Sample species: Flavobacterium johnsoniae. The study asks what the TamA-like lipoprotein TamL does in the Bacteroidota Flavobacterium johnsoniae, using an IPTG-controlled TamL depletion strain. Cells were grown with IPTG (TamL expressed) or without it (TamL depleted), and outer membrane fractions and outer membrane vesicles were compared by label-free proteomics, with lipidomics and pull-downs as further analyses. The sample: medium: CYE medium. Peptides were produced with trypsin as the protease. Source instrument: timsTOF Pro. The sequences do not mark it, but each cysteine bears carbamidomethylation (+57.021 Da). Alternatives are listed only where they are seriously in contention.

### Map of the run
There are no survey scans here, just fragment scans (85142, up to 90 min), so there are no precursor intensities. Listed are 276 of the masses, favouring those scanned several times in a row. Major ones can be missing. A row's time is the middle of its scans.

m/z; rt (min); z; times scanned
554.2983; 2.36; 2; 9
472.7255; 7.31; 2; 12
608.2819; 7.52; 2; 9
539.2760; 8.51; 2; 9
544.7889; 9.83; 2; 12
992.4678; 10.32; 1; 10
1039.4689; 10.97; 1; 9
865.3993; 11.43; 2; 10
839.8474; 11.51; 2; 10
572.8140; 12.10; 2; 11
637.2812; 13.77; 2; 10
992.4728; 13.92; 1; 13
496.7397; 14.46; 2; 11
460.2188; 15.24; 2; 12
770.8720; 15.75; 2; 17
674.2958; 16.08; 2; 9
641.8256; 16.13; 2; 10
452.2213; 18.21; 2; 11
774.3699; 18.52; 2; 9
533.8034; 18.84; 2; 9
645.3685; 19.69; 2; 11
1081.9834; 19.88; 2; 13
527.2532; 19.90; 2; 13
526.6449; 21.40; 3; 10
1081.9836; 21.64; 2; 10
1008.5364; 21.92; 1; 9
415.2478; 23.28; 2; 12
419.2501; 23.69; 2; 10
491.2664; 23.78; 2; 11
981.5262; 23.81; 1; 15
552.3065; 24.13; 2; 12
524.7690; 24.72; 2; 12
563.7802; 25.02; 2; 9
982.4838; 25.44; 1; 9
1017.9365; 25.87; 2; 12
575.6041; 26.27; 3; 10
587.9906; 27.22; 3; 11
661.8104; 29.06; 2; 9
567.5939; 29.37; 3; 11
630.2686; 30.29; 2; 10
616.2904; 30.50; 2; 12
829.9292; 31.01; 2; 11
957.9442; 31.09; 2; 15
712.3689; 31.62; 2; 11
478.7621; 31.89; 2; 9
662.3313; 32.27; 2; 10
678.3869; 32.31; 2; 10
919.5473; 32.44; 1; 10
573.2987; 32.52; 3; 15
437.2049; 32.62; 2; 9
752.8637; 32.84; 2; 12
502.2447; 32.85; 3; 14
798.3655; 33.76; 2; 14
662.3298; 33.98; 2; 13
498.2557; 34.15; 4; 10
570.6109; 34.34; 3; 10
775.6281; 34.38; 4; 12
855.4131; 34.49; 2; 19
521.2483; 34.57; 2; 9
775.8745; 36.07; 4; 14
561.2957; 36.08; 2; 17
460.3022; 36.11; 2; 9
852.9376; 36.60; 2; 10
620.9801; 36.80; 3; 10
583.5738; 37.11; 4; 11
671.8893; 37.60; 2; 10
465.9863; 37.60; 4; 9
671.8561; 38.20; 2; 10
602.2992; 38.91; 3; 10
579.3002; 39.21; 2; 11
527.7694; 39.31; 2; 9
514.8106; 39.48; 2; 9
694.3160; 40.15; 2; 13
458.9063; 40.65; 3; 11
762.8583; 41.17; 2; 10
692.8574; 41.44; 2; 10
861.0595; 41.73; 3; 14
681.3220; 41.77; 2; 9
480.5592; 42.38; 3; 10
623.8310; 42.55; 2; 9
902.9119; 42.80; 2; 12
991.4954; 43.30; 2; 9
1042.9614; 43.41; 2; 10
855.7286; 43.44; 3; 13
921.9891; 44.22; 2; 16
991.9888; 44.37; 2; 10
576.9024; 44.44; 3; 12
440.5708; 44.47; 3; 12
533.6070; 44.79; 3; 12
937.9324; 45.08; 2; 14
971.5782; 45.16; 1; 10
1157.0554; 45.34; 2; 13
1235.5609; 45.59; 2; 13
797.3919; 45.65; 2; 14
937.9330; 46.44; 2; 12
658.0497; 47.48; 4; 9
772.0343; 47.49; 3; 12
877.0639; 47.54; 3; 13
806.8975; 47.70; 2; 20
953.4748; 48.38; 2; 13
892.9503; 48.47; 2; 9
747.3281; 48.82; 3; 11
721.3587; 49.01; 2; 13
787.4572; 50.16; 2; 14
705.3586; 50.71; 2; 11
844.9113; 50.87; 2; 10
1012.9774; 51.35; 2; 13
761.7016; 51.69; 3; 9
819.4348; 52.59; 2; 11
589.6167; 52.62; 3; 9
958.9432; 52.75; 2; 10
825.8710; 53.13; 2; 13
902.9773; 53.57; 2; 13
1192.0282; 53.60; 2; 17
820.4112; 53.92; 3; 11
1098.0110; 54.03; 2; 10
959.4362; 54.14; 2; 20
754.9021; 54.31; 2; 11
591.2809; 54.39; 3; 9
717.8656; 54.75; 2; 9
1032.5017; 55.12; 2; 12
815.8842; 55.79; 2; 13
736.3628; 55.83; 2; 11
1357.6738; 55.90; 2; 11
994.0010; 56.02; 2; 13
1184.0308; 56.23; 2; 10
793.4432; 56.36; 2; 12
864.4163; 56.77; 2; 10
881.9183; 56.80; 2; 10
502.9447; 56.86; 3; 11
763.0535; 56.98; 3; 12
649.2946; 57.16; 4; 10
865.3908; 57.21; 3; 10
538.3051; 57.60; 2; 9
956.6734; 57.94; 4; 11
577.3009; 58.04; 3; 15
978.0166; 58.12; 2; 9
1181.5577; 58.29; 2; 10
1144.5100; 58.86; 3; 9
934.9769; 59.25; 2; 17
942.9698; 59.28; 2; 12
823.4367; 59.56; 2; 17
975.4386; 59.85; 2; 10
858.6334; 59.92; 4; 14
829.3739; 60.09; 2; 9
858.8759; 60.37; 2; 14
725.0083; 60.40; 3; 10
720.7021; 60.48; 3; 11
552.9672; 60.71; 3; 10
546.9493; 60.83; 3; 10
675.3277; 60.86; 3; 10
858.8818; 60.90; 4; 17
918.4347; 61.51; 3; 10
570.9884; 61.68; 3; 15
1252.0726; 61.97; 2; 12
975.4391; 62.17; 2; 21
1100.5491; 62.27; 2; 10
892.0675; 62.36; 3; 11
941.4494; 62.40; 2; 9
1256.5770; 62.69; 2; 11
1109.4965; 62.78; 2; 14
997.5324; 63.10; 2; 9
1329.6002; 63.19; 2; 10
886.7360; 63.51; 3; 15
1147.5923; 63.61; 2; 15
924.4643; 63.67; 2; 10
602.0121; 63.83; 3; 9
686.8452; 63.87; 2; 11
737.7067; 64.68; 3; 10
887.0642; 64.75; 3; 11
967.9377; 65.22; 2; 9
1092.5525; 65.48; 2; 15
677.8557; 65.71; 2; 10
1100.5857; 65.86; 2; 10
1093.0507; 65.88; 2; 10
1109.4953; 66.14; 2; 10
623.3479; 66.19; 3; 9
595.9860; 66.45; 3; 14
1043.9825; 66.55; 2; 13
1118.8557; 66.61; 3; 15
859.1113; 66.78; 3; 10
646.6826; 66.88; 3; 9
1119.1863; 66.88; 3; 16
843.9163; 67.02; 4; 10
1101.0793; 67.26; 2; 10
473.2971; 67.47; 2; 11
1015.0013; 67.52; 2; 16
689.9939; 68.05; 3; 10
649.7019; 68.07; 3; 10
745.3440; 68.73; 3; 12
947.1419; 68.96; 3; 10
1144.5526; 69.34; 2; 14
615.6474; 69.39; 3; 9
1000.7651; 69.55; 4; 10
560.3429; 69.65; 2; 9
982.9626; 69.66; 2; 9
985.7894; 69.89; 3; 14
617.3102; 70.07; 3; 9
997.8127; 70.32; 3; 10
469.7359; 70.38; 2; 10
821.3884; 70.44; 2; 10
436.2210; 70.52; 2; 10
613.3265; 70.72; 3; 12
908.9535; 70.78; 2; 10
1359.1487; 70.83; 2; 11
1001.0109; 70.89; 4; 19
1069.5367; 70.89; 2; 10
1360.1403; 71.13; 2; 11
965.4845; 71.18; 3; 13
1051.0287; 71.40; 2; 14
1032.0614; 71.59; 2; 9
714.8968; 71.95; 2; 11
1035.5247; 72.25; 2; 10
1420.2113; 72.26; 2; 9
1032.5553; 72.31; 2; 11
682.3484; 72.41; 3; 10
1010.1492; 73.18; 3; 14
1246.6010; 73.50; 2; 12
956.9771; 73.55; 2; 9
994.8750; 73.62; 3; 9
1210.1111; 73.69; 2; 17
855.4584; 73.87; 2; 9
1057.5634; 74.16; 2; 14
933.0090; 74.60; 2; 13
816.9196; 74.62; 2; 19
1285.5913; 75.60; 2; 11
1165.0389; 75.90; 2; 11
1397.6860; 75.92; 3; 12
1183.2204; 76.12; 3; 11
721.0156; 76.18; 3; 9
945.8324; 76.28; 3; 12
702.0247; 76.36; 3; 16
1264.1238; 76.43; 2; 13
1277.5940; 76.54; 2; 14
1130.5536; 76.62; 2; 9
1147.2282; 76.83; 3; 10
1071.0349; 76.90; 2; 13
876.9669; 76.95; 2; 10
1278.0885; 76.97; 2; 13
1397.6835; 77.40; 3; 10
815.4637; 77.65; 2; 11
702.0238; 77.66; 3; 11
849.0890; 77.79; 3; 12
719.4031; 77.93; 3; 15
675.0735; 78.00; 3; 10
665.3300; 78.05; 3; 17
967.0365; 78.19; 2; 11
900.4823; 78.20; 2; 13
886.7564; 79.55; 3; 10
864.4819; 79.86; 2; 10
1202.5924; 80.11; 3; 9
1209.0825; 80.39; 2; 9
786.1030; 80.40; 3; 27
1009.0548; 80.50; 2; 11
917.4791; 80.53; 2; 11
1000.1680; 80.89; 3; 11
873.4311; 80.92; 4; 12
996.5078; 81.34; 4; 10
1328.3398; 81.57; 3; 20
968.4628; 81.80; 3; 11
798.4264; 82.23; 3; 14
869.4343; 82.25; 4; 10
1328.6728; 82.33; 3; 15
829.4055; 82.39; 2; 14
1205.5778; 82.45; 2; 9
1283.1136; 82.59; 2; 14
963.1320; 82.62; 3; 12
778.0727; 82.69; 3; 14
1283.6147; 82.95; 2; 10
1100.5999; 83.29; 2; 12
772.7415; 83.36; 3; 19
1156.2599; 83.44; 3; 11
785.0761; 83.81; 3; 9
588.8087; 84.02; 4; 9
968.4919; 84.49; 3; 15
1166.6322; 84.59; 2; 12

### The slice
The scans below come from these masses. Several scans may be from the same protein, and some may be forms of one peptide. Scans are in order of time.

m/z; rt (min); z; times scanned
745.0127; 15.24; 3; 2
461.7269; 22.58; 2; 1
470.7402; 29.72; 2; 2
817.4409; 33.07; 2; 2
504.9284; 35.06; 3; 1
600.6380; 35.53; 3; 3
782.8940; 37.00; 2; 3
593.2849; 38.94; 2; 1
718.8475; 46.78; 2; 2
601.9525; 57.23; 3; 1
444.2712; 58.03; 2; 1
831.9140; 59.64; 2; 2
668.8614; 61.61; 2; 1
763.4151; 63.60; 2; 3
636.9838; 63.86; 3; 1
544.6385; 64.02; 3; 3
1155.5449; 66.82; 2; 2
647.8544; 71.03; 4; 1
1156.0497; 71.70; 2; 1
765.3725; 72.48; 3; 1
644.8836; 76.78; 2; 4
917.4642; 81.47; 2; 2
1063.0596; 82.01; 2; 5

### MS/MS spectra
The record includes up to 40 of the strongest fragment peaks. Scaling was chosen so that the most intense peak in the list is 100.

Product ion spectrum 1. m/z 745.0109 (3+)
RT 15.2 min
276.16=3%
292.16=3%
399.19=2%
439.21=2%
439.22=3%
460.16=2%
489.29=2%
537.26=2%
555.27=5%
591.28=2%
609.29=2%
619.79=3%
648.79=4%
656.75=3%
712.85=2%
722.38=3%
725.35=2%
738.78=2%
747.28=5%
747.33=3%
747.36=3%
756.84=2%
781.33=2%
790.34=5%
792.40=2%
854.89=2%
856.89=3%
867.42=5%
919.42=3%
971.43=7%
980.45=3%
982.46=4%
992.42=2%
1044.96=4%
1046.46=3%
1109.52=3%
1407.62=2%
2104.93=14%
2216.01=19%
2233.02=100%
Best hit: KYTESISEGEQNNDAKYEK
Confidence: 0.99
Fragment matches: 276.16 [y2] | 292.16 [b2] | 439.22 [y3] | 555.27 [y9(2+)] | 591.28 [b5-18] | 609.29 [b5] | 619.79 [y10(2+)] | 722.38 [b6] | 747.33 [y13-18(2+)] | 867.42 [y7] | 971.43 [y17(2+)] | 1109.52 [y9] | 1407.62 [y12-17] | 2104.93 [y18] | 2233.02 [parent]

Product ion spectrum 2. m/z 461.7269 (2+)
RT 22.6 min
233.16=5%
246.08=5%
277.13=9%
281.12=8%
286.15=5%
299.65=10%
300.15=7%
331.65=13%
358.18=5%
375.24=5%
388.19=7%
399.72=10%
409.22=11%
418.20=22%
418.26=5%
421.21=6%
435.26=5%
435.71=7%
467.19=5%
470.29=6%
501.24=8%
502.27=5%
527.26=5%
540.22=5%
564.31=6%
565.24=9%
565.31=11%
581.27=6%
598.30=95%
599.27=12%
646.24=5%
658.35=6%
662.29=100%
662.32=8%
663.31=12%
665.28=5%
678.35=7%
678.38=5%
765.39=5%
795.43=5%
Best hit: FIPM[Oxidation]NER
Confidence: 0.99
Fragment matches: 233.16 [a2] | 286.15 [y2-18] | 331.65 [y5(2+)] | 358.18 [int(IPM[Oxidation])] | 388.19 [y6(2+)] | 418.20 [y3] | 501.24 [y4-64] | 565.24 [y4] | 598.30 [y5-64] | 662.29 [y5]

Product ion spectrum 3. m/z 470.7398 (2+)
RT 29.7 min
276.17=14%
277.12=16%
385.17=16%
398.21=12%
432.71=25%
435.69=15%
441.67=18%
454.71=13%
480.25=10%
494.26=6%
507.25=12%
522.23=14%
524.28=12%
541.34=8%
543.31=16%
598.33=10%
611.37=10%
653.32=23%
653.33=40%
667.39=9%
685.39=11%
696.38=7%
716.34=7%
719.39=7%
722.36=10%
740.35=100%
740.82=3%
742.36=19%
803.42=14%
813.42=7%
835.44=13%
Best hit: SLSEFTTR
Confidence: 0.99
Fragment matches: 276.17 [y2] | 277.12 [int(EF)] | 507.25 [y4-17] | 524.28 [y4] | 653.33 [y5] | 722.36 [y6-18] | 740.35 [y6] | 835.44 [y7-18]

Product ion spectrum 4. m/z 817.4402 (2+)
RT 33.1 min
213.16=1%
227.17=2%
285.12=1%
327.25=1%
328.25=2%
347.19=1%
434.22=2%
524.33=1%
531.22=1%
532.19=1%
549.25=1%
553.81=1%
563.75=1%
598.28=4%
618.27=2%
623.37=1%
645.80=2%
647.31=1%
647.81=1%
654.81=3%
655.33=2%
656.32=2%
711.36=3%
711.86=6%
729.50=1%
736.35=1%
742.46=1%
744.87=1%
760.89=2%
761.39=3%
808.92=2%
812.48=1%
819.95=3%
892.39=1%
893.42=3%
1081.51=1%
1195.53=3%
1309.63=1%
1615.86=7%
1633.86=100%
Best hit: LVLLNSTSKEDSAEK
Confidence: 0.99
Fragment matches: 213.16 [b2] | 347.19 [y3] | 434.22 [y4] | 549.25 [y5] | 598.28 [y11(2+)] | 623.37 [b6-17] | 654.81 [y12(2+)] | 711.36 [y13(2+)] | 760.89 [y14(2+)] | 761.39 [y14(2+) M+1] | 808.92 [parent-17(2+)] | 893.42 [y8] | 1081.51 [y10] | 1195.53 [y11] | 1633.86 [parent]

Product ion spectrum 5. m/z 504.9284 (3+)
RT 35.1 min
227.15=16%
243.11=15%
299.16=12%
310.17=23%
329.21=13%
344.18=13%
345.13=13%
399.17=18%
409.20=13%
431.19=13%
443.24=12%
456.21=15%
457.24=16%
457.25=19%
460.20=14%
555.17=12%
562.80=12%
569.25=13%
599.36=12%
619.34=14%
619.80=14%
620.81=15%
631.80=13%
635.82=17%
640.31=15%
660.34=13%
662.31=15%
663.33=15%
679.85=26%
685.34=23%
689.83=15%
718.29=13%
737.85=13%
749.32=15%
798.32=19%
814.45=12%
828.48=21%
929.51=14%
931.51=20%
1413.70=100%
Best hit: VGANENTEIKFYK
Confidence: 0.90
Fragment matches: 310.17 [y2] | 344.18 [int(TEI)] | 457.25 [y3] | 798.32 [b8-17] | 1413.70 [y12]

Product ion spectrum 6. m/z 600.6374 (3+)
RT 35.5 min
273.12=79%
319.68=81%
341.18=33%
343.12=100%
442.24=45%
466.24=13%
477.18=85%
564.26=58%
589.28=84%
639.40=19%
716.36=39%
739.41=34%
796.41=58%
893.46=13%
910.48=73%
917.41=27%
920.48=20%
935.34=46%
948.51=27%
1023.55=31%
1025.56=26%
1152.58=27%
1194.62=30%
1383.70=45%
Best hit: SVMVSSGEINGTPVHASK
Confidence: 0.90
Fragment matches: 273.12 [int(NGT)] | 319.68 [y6(2+)] | 442.24 [y4] | 739.41 [y7] | 893.46 [y9-17] | 910.48 [y9] | 1023.55 [y10] | 1152.58 [y11] | 1383.70 [y14]

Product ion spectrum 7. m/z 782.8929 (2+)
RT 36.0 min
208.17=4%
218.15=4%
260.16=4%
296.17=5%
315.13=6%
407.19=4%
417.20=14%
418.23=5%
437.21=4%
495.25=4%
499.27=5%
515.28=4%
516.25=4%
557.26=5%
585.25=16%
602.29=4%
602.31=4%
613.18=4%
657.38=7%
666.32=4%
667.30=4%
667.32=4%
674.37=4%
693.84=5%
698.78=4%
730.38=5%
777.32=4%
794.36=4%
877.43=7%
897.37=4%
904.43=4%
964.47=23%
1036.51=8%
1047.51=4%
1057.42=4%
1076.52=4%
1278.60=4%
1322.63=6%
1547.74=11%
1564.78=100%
Best hit: KNALMVNQFQDEK
Confidence: 0.90
Fragment matches: 296.17 [b3-18] | 657.38 [b6] | 666.32 [y5] | 794.36 [y6] | 1322.63 [y11] | 1564.78 [parent]
Likely also present: SSIENASFNTPAEAK (2+), giving 417.20 [b4] | 418.23 [y4] | 515.28 [y5] | 964.47 [y9] | 1278.60 [y12]

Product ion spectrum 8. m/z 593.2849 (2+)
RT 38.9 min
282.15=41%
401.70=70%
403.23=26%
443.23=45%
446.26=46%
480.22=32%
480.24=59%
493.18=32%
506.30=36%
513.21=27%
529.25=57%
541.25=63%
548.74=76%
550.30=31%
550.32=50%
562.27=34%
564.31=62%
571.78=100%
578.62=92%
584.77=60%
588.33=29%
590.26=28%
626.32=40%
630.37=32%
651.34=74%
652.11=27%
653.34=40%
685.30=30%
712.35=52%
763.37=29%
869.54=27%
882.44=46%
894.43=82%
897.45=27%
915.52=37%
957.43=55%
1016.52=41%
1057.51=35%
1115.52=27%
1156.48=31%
Best hit: AGYDQTFIDR
Confidence: 0.90
Fragment matches: 403.23 [y3] | 529.25 [y8(2+)] | 550.30 [y4] | 584.77 [parent-17(2+)] | 651.34 [y5] | 894.43 [y7] | 1057.51 [y8]

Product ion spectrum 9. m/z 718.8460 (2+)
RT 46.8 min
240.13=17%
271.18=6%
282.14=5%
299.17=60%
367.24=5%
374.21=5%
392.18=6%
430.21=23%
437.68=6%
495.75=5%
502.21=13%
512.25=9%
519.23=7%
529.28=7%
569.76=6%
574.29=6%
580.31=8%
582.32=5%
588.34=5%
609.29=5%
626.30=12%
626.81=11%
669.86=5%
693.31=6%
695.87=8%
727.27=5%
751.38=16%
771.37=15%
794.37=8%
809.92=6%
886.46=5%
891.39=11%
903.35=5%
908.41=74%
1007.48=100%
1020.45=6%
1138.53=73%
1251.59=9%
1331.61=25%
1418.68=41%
Best hit: NALMVNQFQDEK
Confidence: 0.99
Fragment matches: 271.18 [a3] | 282.14 [b3-17] | 299.17 [b3] | 430.21 [b4] | 502.21 [y4-17] | 512.25 [b5-17] | 529.28 [b5] | 569.76 [y9(2+)] | 626.30 [y10(2+)] | 771.37 [b7] | 794.37 [y6] | 891.39 [y7-17] | 908.41 [y7] | 1007.48 [y8] | 1138.53 [y9] | 1251.59 [y10]

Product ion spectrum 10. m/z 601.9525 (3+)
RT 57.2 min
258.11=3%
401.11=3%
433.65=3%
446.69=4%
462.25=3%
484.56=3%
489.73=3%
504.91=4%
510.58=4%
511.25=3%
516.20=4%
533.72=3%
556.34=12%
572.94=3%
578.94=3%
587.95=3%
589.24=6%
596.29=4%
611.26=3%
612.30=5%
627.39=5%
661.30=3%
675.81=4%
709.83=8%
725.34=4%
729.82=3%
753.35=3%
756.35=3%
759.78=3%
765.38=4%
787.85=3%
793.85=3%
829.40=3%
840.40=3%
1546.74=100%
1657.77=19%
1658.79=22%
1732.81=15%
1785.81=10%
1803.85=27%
Best hit: AGEPVEDELAQAPALQK plus a calcium ion in place of two protons (+37.947 Da), site not determined
Confidence: 0.40
Fragment matches: 258.11 [b3] | 556.34 [y5] | 627.39 [y6] | 675.81 [y12(2+)] | 725.34 [y13(2+)] | 829.40 [y15-18(2+)] | 1546.74 [y14] | 1657.77 [b16] | 1732.81 [y16] | 1803.85 [parent]

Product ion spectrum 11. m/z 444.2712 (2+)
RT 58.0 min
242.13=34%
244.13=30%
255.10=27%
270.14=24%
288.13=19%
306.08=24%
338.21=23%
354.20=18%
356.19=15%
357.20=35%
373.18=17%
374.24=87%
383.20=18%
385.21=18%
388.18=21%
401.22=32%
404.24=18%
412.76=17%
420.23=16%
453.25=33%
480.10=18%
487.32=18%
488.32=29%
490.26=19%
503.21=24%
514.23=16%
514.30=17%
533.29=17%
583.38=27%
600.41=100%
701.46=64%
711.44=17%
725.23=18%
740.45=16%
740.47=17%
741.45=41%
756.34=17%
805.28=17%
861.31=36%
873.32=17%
Best hit: WTIIINK
Confidence: 0.95
Fragment matches: 244.13 [y2-17] | 288.13 [b2] | 374.24 [y3] | 401.22 [b3] | 487.32 [y4] | 514.30 [b4] | 583.38 [y5-17] | 600.41 [y5] | 701.46 [y6]

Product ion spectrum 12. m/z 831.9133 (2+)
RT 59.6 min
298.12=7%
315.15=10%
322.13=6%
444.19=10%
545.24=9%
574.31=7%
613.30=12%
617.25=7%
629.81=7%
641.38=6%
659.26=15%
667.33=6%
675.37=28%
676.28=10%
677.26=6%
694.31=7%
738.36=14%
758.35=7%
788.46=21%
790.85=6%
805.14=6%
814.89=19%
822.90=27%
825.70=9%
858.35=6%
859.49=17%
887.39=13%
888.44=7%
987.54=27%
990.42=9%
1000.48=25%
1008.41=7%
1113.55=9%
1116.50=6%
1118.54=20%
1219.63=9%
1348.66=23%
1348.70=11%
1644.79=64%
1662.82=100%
Best hit: WQETMQAITIEANK
Confidence: 0.99
Fragment matches: 298.12 [b2-17] | 315.15 [b2] | 444.19 [b3] | 545.24 [b4] | 574.31 [y5] | 659.26 [b5-17] | 675.37 [y6] | 676.28 [b5] | 788.46 [y7] | 822.90 [parent-18(2+)] | 858.35 [b7-17] | 859.49 [y8] | 987.54 [y9] | 1219.63 [y11] | 1348.66 [y12] | 1662.82 [parent]

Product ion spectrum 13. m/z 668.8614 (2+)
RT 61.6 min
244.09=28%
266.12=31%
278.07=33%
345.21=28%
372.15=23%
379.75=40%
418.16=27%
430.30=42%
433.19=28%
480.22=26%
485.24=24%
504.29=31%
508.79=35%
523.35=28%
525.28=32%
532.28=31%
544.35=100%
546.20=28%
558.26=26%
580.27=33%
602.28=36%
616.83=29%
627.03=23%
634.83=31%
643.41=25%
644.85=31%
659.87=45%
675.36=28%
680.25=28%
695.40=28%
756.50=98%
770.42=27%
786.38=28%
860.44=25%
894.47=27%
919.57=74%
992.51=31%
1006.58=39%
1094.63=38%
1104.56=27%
Best hit: NESSYLVNVIAK
Confidence: 0.99
Fragment matches: 244.09 [b2] | 418.16 [b4] | 430.30 [y4] | 544.35 [y5] | 643.41 [y6] | 756.50 [y7] | 919.57 [y8] | 1006.58 [y9]

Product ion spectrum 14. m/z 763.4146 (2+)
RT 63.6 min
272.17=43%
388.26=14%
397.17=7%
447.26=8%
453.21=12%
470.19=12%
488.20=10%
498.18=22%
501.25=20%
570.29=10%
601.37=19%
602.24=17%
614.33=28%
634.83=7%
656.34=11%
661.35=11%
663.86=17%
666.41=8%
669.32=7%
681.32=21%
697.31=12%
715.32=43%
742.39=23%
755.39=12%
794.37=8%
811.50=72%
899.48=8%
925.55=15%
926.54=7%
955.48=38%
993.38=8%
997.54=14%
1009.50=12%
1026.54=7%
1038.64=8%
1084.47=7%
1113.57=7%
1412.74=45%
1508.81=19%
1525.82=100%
Best hit: LSN[Deamidated]GDLNPINVQIK
Confidence: 0.85
Fragment matches: 388.26 [y3] | 470.19 [b5-18] | 488.20 [b5] | 601.37 [y5] | 697.31 [b7-18] | 715.32 [b7] | 794.37 [b8-18] | 811.50 [y7] | 925.55 [y8] | 1038.64 [y9] | 1412.74 [y13] | 1525.82 [parent]

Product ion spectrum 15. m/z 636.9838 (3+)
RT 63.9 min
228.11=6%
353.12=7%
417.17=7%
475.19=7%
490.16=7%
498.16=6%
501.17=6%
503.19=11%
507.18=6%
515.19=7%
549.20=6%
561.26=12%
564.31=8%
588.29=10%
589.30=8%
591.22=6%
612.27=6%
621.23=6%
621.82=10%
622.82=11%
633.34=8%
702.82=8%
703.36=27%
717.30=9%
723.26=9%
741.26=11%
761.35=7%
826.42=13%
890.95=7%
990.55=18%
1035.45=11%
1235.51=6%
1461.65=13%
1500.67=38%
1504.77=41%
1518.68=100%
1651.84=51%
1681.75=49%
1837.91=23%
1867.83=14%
Best hit: AGEFVYDHPFLWGSKR
Confidence: 0.99
Fragment matches: 564.31 [y9(2+)] | 621.82 [y10(2+)] | 633.34 [y5] | 703.36 [y11(2+)] | 826.42 [y13(2+)] | 890.95 [y14(2+)] | 990.55 [y8] | 1504.77 [y12] | 1651.84 [y13] | 1837.91 [y15]

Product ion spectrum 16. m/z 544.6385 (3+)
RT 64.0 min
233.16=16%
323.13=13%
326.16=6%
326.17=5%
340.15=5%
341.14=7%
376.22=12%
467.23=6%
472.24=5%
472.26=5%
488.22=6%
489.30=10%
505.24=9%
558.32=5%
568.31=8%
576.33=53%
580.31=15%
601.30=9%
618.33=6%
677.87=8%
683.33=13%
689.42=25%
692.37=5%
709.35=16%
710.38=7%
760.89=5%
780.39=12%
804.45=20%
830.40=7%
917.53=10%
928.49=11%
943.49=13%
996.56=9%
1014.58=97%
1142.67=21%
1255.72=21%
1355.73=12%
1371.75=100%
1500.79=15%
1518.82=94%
Best hit: LFDNKPLDISLTQK
Confidence: 0.99
Fragment matches: 233.16 [a2] | 326.17 [int(PLD)] | 376.22 [y3] | 472.24 [b8(2+)] | 489.30 [y4] | 505.24 [int(FDNK)] | 558.32 [y5-18] | 576.33 [y5] | 601.30 [b5-17] | 618.33 [b5] | 677.87 [y12-17(2+)] | 689.42 [y6] | 804.45 [y7] | 917.53 [y8] | 943.49 [b8] | 996.56 [y9-18] | 1014.58 [y9] | 1142.67 [y10] | 1371.75 [y12] | 1500.79 [y13-18] | 1518.82 [y13]

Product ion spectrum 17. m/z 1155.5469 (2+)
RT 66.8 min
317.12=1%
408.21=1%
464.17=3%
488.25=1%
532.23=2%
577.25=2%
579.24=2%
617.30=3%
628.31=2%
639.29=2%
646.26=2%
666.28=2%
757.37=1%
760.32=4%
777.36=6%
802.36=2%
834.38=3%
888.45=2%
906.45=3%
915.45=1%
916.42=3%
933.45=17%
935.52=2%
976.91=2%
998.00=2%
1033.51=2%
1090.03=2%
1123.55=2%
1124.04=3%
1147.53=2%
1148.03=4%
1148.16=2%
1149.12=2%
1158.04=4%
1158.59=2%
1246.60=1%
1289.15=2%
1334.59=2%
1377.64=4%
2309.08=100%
Best hit: MNAM[Oxidation]ISLGVPYSAQDVENAQR
Confidence: 0.85
Alternative assignments: M[Oxidation]NAMISLGVPYSAQDVENAQR [0.05]
Same sequence; the site is what is uncertain.
Fragment matches for the leading candidate: 317.12 [b3] | 464.17 [b4] | 488.25 [y4] | 577.25 [b5] | 617.30 [y5] | 646.26 [b6-18] | 760.32 [b7-17] | 777.36 [b7] | 834.38 [b8] | 915.45 [b9-18] | 916.42 [b9-17] | 933.45 [b9] | 1090.03 [y20(2+)] | 1123.55 [parent-64(2+)] | 1334.59 [b13-17] | 1377.64 [y12]

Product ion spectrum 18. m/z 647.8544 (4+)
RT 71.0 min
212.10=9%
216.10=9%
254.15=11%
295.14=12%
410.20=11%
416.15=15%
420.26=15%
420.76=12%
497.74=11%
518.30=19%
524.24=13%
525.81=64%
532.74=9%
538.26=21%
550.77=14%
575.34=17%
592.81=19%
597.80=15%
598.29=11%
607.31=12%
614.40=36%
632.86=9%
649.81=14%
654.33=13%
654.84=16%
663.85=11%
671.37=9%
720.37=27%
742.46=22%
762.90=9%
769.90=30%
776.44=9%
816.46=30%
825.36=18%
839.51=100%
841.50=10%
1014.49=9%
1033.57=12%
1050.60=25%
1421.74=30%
Best hit: QGIQDYHIGSILNVPNPGAPTLKR
Confidence: 0.60
Fragment matches: 212.10 [int(PN)] | 410.20 [b4-17] | 416.15 [int(DYH)] | 420.26 [y8(2+)] | 497.74 [b9-18(2+)] | 524.24 [b5-18] | 525.81 [y10(2+)] | 575.34 [y11(2+)] | 597.80 [b11-18(2+)] | 598.29 [b11-17(2+)] | 614.40 [y5] | 654.33 [b12-18(2+)] | 654.84 [b12-17(2+)] | 720.37 [b13(2+)] | 742.46 [y7] | 769.90 [b14(2+)] | 825.36 [b7-17] | 839.51 [y8] | 1033.57 [y10-17] | 1050.60 [y10] | 1421.74 [b13-18]

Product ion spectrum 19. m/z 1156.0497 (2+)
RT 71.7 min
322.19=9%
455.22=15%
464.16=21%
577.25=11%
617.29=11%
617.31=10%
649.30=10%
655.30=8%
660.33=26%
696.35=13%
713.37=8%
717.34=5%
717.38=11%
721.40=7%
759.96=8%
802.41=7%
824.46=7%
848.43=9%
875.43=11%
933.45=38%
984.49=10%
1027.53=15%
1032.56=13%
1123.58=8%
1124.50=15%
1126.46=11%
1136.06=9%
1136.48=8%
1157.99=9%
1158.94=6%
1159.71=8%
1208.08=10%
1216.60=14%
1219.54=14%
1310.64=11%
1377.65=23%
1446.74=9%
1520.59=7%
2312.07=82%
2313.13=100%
Best hit: unidentified

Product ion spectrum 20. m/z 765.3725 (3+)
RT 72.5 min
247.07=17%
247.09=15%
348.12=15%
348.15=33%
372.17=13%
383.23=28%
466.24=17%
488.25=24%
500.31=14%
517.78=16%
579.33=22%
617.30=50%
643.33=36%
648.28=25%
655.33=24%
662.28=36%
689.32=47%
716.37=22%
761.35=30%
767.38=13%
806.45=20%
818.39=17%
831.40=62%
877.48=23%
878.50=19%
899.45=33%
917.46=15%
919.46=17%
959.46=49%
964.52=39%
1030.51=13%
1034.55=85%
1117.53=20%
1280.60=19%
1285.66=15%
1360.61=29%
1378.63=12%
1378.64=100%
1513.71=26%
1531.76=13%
Against scan 17, the neutral mass is about 15.98 Da lighter. The peaks in common include scan 17's y4 and y5. Moved by the same mass: scan 17's b8 to 818.39, b9 to 917.46.
Best hit: MNAMISLGVPYSAQDVENAQR
Confidence: 0.99
Fragment matches: 488.25 [y4] | 617.30 [y5] | 648.28 [b6] | 662.28 [int(PYSAQD)] | 689.32 [y12(2+)] | 716.37 [y6] | 767.38 [y14(2+)] | 818.39 [b8] | 831.40 [y7] | 899.45 [b9-18] | 917.46 [b9] | 959.46 [y8] | 1030.51 [y9] | 1117.53 [y10] | 1280.60 [y11] | 1360.61 [y12-17]

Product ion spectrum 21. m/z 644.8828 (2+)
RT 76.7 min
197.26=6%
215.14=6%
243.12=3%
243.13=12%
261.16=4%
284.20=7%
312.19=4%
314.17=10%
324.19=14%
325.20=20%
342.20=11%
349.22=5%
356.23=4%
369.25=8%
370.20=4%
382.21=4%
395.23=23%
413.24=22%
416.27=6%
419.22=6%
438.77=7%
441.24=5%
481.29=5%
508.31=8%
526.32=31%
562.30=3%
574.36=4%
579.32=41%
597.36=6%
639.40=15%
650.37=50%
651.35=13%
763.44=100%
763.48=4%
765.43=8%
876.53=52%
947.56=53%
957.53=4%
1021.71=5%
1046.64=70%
Best hit: EIVALIAYIQR
Confidence: 0.99
Fragment matches: 215.14 [a2] | 243.13 [b2] | 324.19 [b3-18] | 342.20 [b3] | 369.25 [int(ALIA)] | 395.23 [b4-18] | 413.24 [b4] | 416.27 [y3] | 438.77 [y7(2+)] | 508.31 [b5-18] | 526.32 [b5] | 562.30 [y4-17] | 579.32 [y4] | 639.40 [b6] | 650.37 [y5] | 763.44 [y6] | 876.53 [y7] | 947.56 [y8] | 1046.64 [y9]

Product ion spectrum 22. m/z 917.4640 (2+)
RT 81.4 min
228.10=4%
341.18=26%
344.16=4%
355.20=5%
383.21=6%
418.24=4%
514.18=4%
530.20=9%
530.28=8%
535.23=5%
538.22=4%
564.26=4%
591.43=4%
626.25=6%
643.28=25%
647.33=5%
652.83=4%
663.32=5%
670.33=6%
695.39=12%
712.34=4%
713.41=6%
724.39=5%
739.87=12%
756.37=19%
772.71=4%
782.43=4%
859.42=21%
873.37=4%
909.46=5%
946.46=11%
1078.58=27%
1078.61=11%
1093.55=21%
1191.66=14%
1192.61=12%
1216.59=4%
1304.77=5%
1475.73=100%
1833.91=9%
Best hit: ASSIPWVFSPDLDFPR
Confidence: 0.90
Fragment matches: 228.10 [b3-18] | 341.18 [b4-18] | 383.21 [int(PWV)] | 530.28 [int(PWVF)] | 859.42 [y7] | 946.46 [y8] | 1093.55 [y9] | 1192.61 [y10] | 1475.73 [y12]
Likely also present: DNWNILPSLSYIGVSR (2+), giving 418.24 [y4] | 530.20 [b4] | 643.28 [b5] | 756.37 [b6]

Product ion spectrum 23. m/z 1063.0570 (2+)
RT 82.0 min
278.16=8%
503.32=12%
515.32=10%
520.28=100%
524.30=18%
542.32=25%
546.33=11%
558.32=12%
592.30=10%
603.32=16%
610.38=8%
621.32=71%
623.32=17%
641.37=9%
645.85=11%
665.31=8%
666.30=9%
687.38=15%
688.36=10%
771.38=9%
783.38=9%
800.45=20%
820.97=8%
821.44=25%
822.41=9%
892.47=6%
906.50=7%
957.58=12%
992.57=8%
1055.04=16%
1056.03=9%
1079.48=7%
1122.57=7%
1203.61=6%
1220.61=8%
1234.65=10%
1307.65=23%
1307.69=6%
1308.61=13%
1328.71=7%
Best hit: ESVLLYLSDNVASITPEFK
Confidence: 0.90
Fragment matches: 503.32 [int(LLYL)] | 520.28 [y4] | 524.30 [b5-18] | 542.32 [b5] | 603.32 [y5-18] | 621.32 [y5] | 687.38 [b6-18] | 783.38 [y14-18(2+)] | 800.45 [b7-18] | 821.44 [y7] | 892.47 [y8] | 1203.61 [y11-17] | 1220.61 [y11] | 1307.65 [y12]

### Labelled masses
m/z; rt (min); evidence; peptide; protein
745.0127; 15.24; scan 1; KYTESISEGEQNNDAKYEK; beta-glucosidase (A5FJM2)
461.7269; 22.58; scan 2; FIPM[Oxidation]NER; cytochrome-c oxidase (A5FGW0)
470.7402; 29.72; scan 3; SLSEFTTR; DNA polymerase-3 subunit epsilon (A0A1M5JK56)
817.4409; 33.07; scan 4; LVLLNSTSKEDSAEK; Peptidase family S33 (A5FM35)
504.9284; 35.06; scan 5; VGANENTEIKFYK; DUF2911 domain-containing protein (A5FC63)
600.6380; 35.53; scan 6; SVMVSSGEINGTPVHASK; beta-glucosidase (A5FJM2)
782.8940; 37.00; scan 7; KNALMVNQFQDEK; Uncharacterized conserved protein, DUF58 family, contains vWF domain (A0A1M7C4R7)
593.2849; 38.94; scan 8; AGYDQTFIDR; DUF4202 domain-containing protein (A5FAZ1)
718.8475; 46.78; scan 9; NALMVNQFQDEK; Uncharacterized conserved protein, DUF58 family, contains vWF domain (A0A1M7C4R7)
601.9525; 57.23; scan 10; AGEPVEDELAQAPALQK and a calcium ion in place of two protons (+37.947 Da), position not fixed by the fragments (only a guess); cytochrome-c oxidase (A5FGW0), if the peptide is right
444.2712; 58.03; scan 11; WTIIINK; DUF2911 domain-containing protein (A5FC63)
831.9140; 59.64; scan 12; WQETMQAITIEANK; beta-glucosidase (A5FJM2)
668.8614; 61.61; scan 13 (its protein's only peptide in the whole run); NESSYLVNVIAK; TatD DNase family protein (A0A1M5H2F6) (rests on one peptide)
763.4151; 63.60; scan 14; LSN[Deamidated]GDLNPINVQIK; Uncharacterized conserved protein, DUF58 family, contains vWF domain (A0A1M7C4R7)
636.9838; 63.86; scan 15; AGEFVYDHPFLWGSKR; cytochrome-c oxidase (A5FGW0)
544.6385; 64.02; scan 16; LFDNKPLDISLTQK; cytochrome-c oxidase (A5FGW0)
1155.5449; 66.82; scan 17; MNAM[Oxidation]ISLGVPYSAQDVENAQR (site uncertain); cytochrome-c oxidase (A5FGW0)
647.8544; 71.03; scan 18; QGIQDYHIGSILNVPNPGAPTLKR (uncertain); beta-glucosidase (A5FJM2), if the peptide is right
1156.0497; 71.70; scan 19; unknown; -
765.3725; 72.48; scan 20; MNAMISLGVPYSAQDVENAQR; cytochrome-c oxidase (A5FGW0)
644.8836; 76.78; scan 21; EIVALIAYIQR; cytochrome-c oxidase (A5FGW0)
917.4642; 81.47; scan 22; ASSIPWVFSPDLDFPR; beta-glucosidase (A5FJM2)
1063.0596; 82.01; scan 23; ESVLLYLSDNVASITPEFK; beta-glucosidase (A5FJM2)

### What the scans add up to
- Scans 1, 6, 12, 22 and 23: 5 peptides of beta-glucosidase (Fjoh_1564, A5FJM2). These scans cover residues 97-110, 164-179, 267-284, 611-629 and 680-698 of its 755 residues. Scan 18 may belong here too.
- Scans 2, 15, 16, 17, 20 and 21: 5 peptides of cytochrome-c oxidase (Fjoh_2537, A5FGW0). These scans cover residues 573-588, 627-640, 642-662 and 699-716 of its 727 residues. Scan 10 may belong here too.
- Scans 5 and 11: 2 peptides of DUF2911 domain-containing protein (Fjoh_4199, A5FC63). These scans cover residues 82-94 and 119-125 of its 187 residues.
- Scans 7, 9 and 14: 3 peptides of Uncharacterized conserved protein, DUF58 family, contains vWF domain (SAMN05444388_10635, A0A1M7C4R7). These scans cover residues 72-85 and 224-236 of its 443 residues.